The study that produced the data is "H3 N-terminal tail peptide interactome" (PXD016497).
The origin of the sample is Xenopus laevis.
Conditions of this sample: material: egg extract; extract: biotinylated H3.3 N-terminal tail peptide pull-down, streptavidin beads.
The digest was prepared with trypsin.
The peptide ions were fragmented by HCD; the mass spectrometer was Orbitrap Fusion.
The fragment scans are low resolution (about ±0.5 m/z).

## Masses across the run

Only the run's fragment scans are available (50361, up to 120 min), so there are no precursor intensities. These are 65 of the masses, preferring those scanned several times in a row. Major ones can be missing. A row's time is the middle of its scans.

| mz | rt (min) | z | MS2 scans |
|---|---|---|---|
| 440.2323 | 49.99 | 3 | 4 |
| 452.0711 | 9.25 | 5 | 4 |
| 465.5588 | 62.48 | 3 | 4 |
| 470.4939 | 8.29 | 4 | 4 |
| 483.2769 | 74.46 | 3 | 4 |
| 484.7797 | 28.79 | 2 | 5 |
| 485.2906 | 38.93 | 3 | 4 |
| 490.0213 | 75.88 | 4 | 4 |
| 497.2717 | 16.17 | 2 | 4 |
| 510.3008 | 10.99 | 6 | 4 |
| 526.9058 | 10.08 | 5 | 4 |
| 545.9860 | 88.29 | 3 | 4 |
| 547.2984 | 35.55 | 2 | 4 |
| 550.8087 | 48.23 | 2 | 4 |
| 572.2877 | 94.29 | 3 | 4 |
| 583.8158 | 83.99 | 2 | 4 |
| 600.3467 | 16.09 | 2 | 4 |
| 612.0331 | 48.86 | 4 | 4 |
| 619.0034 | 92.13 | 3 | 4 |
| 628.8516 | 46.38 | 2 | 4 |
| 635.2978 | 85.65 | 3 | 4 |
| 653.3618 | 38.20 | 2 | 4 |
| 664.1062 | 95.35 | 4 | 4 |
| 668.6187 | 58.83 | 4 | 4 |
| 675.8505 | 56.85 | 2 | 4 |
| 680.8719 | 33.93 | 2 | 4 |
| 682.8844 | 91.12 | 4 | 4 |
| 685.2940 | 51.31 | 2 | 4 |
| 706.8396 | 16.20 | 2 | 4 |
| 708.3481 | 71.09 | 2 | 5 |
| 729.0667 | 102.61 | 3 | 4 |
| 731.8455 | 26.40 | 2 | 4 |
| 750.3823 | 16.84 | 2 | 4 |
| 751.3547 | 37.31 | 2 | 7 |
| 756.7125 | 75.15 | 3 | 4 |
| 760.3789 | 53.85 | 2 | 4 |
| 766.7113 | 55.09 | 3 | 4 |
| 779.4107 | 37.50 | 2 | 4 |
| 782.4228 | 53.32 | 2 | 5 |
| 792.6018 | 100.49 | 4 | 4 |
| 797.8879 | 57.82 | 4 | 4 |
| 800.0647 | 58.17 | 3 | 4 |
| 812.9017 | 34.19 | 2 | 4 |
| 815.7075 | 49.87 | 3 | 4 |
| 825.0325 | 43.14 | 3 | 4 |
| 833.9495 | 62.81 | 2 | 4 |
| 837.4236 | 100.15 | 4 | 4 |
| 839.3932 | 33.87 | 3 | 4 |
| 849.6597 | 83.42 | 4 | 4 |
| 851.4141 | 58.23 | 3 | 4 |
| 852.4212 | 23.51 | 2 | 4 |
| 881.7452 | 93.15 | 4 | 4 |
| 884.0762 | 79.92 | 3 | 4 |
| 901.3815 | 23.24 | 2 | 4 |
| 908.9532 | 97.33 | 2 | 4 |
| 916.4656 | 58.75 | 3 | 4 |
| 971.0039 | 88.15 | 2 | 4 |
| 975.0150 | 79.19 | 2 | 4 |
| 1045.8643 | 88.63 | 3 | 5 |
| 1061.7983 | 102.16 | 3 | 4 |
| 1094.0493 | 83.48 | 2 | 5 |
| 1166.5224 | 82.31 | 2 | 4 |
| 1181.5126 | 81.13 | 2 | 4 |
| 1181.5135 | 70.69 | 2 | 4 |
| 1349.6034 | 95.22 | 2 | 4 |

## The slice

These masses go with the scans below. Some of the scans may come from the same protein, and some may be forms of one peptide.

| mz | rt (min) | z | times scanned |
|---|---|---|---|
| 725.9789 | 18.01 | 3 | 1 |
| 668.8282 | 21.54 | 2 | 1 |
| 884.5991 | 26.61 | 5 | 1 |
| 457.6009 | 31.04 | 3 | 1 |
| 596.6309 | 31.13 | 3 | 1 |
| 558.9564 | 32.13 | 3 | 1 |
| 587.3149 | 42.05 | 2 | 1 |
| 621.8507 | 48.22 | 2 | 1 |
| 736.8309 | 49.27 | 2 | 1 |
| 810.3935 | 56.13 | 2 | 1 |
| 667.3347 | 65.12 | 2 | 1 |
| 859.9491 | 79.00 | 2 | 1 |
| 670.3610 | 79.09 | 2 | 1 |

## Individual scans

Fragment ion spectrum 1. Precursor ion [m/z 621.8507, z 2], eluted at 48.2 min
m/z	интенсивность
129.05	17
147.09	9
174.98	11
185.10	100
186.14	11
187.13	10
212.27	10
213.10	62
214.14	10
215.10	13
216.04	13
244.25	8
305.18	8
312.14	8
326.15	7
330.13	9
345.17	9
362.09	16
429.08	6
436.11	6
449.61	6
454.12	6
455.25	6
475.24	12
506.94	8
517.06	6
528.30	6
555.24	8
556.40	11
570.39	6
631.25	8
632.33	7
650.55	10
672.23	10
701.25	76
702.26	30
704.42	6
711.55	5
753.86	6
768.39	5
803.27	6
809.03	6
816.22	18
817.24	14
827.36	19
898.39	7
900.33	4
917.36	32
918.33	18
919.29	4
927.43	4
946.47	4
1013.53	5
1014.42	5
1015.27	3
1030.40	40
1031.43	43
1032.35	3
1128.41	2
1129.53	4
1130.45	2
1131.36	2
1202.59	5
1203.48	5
Leading candidate: IVLTDPEINTK
Confidence: confident
Fragment ions: y1 +K (147.09) | y3 +NT (362.09) | y4 +I (475.24) | y6 +PE (701.25) | y7 +D (816.22) | y8 +T (917.36) | y9 +L (1030.40) | y10 +V (1129.53) | b2 +IV (213.10) | b3 +L (326.15) | b7 (768.39) | y1-H2O (129.05) | y3-NH3 (345.17) | y8-NH3 (900.33) | y10-H2O²⁺ (556.40) | a2 (185.10) | y6 iso1 (702.26) | y8 iso1 (918.33) | y10 iso1 (1130.45)

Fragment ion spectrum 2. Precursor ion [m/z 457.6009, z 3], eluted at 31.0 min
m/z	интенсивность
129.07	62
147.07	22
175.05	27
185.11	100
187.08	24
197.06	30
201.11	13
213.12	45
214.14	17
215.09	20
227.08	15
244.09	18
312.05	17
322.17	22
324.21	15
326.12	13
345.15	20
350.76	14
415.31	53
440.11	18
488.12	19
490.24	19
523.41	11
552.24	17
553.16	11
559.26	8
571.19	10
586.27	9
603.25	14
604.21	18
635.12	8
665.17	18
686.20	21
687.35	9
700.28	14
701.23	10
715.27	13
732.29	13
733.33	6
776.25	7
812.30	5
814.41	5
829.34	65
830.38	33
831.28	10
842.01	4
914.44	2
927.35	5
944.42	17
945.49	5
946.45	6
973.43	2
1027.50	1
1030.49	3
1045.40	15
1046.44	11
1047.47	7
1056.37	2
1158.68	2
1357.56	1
Compared with scan 1, the neutral mass is about 128.09 Da heavier. The peaks in common include scan 1's b2, b3 and y1. Shifted by that mass: scan 1's y3 to 490.24 (y4 here), y4 to 603.25 (y5 here), y6 to 829.34 (y7 here), y7 to 944.42 (y8 here), y8 to 1045.40 (y9 here).
Leading candidate: IVLTDPEINTKK
Confidence: confident
Fragment ions: y1 +K (147.07) | y4 +NTK (490.24) | y5 +I (603.25) | y6 +E (732.29) | y7 +P (829.34) | y7²⁺ (415.31) | y8 +D (944.42) | y9 +T (1045.40) | y9²⁺ (523.41) | y10 +L (1158.68) | b2 +IV (213.12) | b3 +L (326.12) | y1-H2O (129.07) | y5-NH3 (586.27) | y7-NH3 (812.30) | y8-NH3 (927.35) | y9-H2O (1027.50) | a2 (185.11) | y6 iso1 (733.33) | y7 iso1 (830.38) | y8 iso1 (945.49) | y9 iso1 (1046.44)

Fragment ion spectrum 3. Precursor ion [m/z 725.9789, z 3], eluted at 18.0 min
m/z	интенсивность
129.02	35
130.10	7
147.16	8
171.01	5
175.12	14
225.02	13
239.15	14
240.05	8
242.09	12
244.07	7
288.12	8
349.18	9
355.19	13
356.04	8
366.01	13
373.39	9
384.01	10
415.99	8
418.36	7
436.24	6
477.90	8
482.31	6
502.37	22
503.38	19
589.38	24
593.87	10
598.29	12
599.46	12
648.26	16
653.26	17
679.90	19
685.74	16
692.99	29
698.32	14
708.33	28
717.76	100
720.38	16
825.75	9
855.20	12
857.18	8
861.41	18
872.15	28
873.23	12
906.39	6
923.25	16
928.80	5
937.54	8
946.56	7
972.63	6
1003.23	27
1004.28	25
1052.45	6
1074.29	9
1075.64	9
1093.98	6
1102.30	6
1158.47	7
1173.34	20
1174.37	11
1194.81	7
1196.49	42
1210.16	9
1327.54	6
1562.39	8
Leading candidate: SRLEDDDGDVAMGEAHESSR
Confidence: probable
Fragment ions: y3 +SSR (349.18) | y8 (872.15) | y10 +AM (1074.29) | b7²⁺ (415.99) | b10 +GDV (1102.30) | b12²⁺ +AM (653.26) | y8-NH3 (855.20) | y13-H2O (1327.54) | y1 or y3²⁺ (175.12) | b9²⁺ or y9²⁺ (502.37) | y9 or b9 (1003.23) | y11 or b11 (1173.34) | y8 iso1 (873.23)

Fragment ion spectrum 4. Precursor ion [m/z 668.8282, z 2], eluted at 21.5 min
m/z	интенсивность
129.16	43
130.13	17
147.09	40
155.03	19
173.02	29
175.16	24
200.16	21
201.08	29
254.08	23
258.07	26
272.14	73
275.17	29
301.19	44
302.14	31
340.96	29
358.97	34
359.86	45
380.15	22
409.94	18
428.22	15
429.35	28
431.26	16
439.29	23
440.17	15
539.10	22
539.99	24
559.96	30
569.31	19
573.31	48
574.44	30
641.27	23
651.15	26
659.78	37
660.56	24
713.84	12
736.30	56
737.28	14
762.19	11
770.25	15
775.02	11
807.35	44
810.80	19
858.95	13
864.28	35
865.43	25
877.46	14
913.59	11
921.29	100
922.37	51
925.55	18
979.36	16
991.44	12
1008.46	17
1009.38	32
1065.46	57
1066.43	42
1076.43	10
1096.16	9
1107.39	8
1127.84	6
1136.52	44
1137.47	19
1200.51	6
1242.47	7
Leading candidate: EAAGSGGAYTTVPR
Confidence: confident
Fragment ions: y1 +R (175.16) | y2 +P (272.14) | y5 +TTV (573.31) | y6 +Y (736.30) | y7 +A (807.35) | y8 +G (864.28) | y9 +G (921.29) | y10 +S (1008.46) | y11 +G (1065.46) | y12 +A (1136.52) | b2 +EA (201.08) | y10-NH3 (991.44) | a2 (173.02) | b3-H2O or y2-H2O (254.08) | parent-H2O²⁺ (659.78) | y6 iso1 (737.28) | y8 iso1 (865.43) | y9 iso1 (922.37) | y11 iso1 (1066.43) | y12 iso1 (1137.47)

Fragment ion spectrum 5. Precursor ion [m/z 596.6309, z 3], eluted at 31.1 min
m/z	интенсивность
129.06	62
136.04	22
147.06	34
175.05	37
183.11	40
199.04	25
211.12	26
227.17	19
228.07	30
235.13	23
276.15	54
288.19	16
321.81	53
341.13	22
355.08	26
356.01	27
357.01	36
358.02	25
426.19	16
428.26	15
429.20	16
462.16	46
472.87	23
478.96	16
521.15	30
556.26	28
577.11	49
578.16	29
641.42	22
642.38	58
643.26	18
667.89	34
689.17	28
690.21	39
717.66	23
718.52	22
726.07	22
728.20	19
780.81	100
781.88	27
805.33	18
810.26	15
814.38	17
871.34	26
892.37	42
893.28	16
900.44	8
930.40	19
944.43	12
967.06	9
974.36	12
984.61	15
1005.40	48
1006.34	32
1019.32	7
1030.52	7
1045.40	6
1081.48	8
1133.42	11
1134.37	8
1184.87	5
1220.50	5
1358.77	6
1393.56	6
Leading candidate: INPENSKLSDLDGETR
Confidence: confident
Fragment ions: y1 +R (175.05) | y2 +T (276.15) | y4 +GE (462.16) | y5 +D (577.11) | y6 +L (690.21) | y7 +D (805.33) | y8 +S (892.37) | y9 +L (1005.40) | y10 +K (1133.42) | y11 +S (1220.50) | y12²⁺ +N (667.89) | y14²⁺ +PE (780.81) | y14³⁺ (521.15) | b2 +IN (228.07) | b2-NH3 (211.12) | b10-NH3 (1081.48) | a4 (426.19) | y8 iso1 (893.28) | y9 iso1 (1006.34) | y10 iso1 (1134.37)

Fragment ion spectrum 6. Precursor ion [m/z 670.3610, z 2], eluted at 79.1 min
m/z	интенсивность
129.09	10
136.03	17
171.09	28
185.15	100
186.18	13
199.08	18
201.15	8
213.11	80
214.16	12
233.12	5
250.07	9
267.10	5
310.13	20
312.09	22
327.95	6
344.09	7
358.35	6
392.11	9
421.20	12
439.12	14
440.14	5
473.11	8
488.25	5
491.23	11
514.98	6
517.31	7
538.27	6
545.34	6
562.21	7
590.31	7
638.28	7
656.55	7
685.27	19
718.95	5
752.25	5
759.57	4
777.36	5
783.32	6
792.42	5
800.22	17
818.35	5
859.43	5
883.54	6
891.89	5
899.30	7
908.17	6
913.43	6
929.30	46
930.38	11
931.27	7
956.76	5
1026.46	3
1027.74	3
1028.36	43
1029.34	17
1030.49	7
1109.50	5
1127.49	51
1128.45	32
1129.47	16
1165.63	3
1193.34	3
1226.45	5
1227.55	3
Leading candidate: LVVVEDFVEYK
Confidence: confident
Fragment ions: y2 +YK (310.13) | y3 +E (439.12) | y4 +V (538.27) | y5 +F (685.27) | y6 +D (800.22) | y7 +E (929.30) | y8 +V (1028.36) | y9 +V (1127.49) | y10 +V (1226.45) | b2 +LV (213.11) | b3 +V (312.09) | b9 (1030.49) | y1-H2O (129.09) | y3-H2O (421.20) | y6-NH3 (783.32) | y9-H2O (1109.50) | b6-NH3 (638.28) | b8-H2O (883.54) | a2 (185.15) | imm(Y) (136.03) | y3 iso1 (440.14) | y7 iso1 (930.38) | y8 iso1 (1029.34) | y9 iso1 (1128.45) | y10 iso1 (1227.55)

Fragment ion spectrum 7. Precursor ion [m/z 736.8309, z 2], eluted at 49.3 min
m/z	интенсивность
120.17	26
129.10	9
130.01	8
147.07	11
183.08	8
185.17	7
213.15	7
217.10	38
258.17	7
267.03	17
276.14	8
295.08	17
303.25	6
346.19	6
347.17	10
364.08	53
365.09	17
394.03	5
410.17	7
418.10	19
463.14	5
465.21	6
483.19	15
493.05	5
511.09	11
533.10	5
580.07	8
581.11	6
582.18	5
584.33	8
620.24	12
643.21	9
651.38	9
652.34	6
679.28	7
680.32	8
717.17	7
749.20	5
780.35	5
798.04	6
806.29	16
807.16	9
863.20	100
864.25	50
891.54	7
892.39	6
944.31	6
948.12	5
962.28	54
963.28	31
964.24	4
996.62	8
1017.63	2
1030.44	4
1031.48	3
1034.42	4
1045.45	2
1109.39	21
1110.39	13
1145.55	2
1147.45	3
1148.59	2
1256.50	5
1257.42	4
Leading candidate: TDFFVGGESDAAEK
Confidence: confident
Fragment ions: y1 +K (147.07) | y2 +E (276.14) | y3 +A (347.17) | y4 +A (418.10) | y5 +D (533.10) | y6 +S (620.24) | y7 +E (749.20) | y8 +G (806.29) | y9 +G (863.20) | y10 +V (962.28) | y11 +F (1109.39) | y12 +F (1256.50) | b2 +TD (217.10) | b3 +F (364.08) | b4 +F (511.09) | y1-H2O (129.10) | y2-H2O (258.17) | y10-H2O (944.31) | b3-H2O (346.19) | b4-H2O (493.05) | a4 (483.19) | imm(F) (120.17) | b3 iso1 (365.09) | y8 iso1 (807.16) | y9 iso1 (864.25) | y10 iso1 (963.28) | y11 iso1 (1110.39) | y12 iso1 (1257.42)

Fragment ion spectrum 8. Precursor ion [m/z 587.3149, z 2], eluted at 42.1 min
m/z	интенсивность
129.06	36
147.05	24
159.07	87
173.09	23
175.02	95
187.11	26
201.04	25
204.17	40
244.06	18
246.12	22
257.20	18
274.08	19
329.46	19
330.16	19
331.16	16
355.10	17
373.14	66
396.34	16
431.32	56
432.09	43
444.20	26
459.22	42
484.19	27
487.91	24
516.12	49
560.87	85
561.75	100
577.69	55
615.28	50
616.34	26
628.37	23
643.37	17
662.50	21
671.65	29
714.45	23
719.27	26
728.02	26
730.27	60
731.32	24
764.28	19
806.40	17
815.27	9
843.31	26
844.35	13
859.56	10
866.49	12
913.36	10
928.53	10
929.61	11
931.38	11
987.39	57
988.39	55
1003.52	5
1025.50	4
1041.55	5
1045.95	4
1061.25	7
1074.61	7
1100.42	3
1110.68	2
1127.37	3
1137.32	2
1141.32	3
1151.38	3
Leading candidate: SVGSLDVGGGGLR
Confidence: confident
Fragment ions: y1 +R (175.02) | y5 (459.22) | y6 +G (516.12) | y7 +V (615.28) | y8 +D (730.27) | y9 +L (843.31) | y11 +GS (987.39) | b2 +SV (187.11) | b3 +G (244.06) | b5 +SL (444.20) | y10-NH3 (913.36) | a2 (159.07) | y7 iso1 (616.34) | y8 iso1 (731.32) | y9 iso1 (844.35)

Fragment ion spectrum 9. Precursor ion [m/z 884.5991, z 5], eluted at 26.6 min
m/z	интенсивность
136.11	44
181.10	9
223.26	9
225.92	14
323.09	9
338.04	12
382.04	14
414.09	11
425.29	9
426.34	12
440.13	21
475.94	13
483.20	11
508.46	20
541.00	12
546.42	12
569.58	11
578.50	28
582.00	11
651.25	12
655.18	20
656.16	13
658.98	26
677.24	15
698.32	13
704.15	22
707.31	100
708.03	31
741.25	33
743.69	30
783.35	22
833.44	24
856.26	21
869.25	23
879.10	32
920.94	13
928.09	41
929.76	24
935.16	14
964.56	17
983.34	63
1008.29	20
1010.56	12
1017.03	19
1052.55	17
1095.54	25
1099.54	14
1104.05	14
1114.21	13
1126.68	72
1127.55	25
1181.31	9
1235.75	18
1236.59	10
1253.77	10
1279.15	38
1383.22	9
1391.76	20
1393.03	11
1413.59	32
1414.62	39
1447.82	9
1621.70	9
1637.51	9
Leading candidate: SNPHAAYQNPGPSTSQPQSSMGYSSTSQQPPQYSHQTHRY
Confidence: probable
Fragment ions: y2 +RY (338.04) | y5 +QTH (704.15) | y8²⁺ +YSH (546.42) | y10²⁺ +PQ (658.98) | y11 +P (1413.59) | y11²⁺ (707.31) | y14²⁺ +SQQ (879.10) | y19²⁺ (1126.68) | y21²⁺ +SM (1235.75) | y22²⁺ +S (1279.15) | y24²⁺ +PQ (1391.76) | b7 (741.25) | b8 +Q (869.25) | b9 +N (983.34) | b10²⁺ +P (541.00) | b16 (1637.51) | b22-H2O²⁺ (1104.05) | y24³⁺ or y7 (928.09) | imm(Y) (136.11)

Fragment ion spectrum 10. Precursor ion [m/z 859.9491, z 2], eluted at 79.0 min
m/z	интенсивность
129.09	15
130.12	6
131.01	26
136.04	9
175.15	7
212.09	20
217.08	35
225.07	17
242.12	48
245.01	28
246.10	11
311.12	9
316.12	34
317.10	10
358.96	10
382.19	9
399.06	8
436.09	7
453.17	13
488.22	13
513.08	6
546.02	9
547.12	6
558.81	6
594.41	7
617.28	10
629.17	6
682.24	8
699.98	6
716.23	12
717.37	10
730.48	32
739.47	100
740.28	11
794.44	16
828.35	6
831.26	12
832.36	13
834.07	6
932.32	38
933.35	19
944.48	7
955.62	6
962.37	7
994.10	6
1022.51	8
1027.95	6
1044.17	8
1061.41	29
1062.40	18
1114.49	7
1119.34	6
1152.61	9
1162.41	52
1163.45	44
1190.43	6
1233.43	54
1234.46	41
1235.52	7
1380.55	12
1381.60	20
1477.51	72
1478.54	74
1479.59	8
Leading candidate: unknown

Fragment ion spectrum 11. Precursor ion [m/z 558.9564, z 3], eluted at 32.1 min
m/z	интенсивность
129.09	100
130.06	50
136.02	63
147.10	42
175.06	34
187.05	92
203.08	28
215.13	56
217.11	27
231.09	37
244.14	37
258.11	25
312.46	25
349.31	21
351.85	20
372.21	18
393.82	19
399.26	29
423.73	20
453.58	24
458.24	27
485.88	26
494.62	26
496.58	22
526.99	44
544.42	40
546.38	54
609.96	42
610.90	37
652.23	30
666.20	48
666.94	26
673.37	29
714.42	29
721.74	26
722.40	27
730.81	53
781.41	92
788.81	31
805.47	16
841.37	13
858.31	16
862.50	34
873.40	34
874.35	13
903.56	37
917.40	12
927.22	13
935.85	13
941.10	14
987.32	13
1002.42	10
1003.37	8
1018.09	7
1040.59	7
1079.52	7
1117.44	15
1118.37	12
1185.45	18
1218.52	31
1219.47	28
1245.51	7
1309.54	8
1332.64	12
Leading candidate: ITELTDEEAERLQK
Confidence: confident
Fragment ions: y1 +K (147.10) | y4 +RLQ (544.42) | y7 +EAE (873.40) | y9 +DE (1117.44) | y10 +T (1218.52) | y10²⁺ (609.96) | y11²⁺ +L (666.20) | y12²⁺ +E (730.81) | y13²⁺ +T (781.41) | b2 +IT (215.13) | y1-H2O (129.09) | y2-NH3 (258.11) | a2 (187.05) | y5 or b6 (673.37) | b9 or y8 (1002.42) | y7 iso1 (874.35) | y9 iso1 (1118.37) | y10 iso1 (1219.47)

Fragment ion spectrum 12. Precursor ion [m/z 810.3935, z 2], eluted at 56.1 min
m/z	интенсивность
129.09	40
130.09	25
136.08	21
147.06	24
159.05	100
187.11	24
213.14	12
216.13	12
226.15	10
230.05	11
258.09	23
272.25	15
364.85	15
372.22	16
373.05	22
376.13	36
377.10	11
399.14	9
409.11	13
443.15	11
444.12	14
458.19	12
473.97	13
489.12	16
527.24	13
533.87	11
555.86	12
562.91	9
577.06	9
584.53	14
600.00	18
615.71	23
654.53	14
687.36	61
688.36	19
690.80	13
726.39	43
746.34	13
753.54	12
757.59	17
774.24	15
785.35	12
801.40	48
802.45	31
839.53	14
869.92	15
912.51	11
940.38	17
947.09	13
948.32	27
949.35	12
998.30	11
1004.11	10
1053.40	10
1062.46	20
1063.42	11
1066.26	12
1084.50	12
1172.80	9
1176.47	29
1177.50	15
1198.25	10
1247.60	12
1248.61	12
Leading candidate: GEWANNFNPTLTQK
Confidence: confident
Fragment ions: y1 +K (147.06) | y3 +TQ (376.13) | y4 +L (489.12) | y6 +PT (687.36) | y8 +FN (948.32) | y9 +N (1062.46) | y10 +N (1176.47) | y11 +A (1247.60) | b2 +GE (187.11) | b3 +W (373.05) | b4 +A (444.12) | y1-H2O (129.09) | y2-NH3 (258.09) | imm(W) (159.05) | y3 iso1 (377.10) | y6 iso1 (688.36) | y8 iso1 (949.35) | y9 iso1 (1063.42) | y10 iso1 (1177.50)

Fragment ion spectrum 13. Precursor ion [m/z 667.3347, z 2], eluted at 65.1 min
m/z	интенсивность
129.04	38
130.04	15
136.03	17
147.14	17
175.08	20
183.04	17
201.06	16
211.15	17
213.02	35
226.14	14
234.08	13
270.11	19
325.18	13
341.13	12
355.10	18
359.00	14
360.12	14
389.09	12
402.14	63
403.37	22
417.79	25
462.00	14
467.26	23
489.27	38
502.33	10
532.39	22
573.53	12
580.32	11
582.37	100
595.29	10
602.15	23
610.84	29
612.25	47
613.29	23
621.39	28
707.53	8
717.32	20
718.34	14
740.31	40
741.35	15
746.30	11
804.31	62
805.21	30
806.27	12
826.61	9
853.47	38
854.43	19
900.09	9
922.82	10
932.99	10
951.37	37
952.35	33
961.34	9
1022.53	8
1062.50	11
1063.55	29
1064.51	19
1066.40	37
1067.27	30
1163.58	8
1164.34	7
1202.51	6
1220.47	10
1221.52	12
Leading candidate: LGPDFSDLSPASK
Confidence: confident
Fragment ions: y1 +K (147.14) | y2 +S (234.08) | y4 +PA (402.14) | y5 +S (489.27) | y7 +DL (717.32) | y8 +S (804.31) | y9 +F (951.37) | y10 +D (1066.40) | y11 +P (1163.58) | y11²⁺ (582.37) | y12 +G (1220.47) | y12²⁺ (610.84) | y1-H2O (129.04) | y12-H2O (1202.51) | a4 (355.10) | y8 iso1 (805.21) | y10 iso1 (1067.27)

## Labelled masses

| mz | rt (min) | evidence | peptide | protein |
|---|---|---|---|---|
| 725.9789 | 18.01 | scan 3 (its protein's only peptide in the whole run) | SRLEDDDGDVAMGEAHESSR | nxf1.L (rests on one peptide) |
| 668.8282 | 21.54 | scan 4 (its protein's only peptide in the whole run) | EAAGSGGAYTTVPR | ctnnd1 (rests on one peptide) |
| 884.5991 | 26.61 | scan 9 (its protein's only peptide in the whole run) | SNPHAAYQNPGPSTSQPQSSMGYSSTSQQPPQYSHQTHRY | Cyclin-dependent kinase 8 (A0A974DRX6) (rests on one peptide) |
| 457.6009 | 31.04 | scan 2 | IVLTDPEINTKK | Nuclear migration protein nudC (A0A974HVR8) |
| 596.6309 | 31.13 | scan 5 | INPENSKLSDLDGETR | Nuclear migration protein nudC (A0A974HVR8) |
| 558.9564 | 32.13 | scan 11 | ITELTDEEAERLQK | Nuclear migration protein nudC (A0A974HVR8) |
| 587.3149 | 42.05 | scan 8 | SVGSLDVGGGGLR | phrf1.S |
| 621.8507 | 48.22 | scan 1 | IVLTDPEINTK | Nuclear migration protein nudC (A0A974HVR8) |
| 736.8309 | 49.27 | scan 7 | TDFFVGGESDAAEK | Nuclear migration protein nudC (A0A974HVR8) |
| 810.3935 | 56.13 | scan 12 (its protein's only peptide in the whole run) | GEWANNFNPTLTQK | serpina6 (rests on one peptide) |
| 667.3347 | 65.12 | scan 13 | LGPDFSDLSPASK | phrf1.S |
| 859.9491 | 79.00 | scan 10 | unlabelled | - |
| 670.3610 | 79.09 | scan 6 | LVVVEDFVEYK | ecd.S |

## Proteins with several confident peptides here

- Scans 1, 2, 5, 7 and 11: 5 peptides of Nuclear migration protein nudC (XELAEV_18015072mg, A0A974HVR8). These scans cover residues 84-97, 145-158 and 297-324 of its 371 residues.
- Scans 8 and 13: 2 peptides of PHD and RING finger domain-containing protein 1 isoform X1 (phrf1.S, A0A8J0V9T6). These scans cover residues 761-773 and 895-907 of its 1791 residues.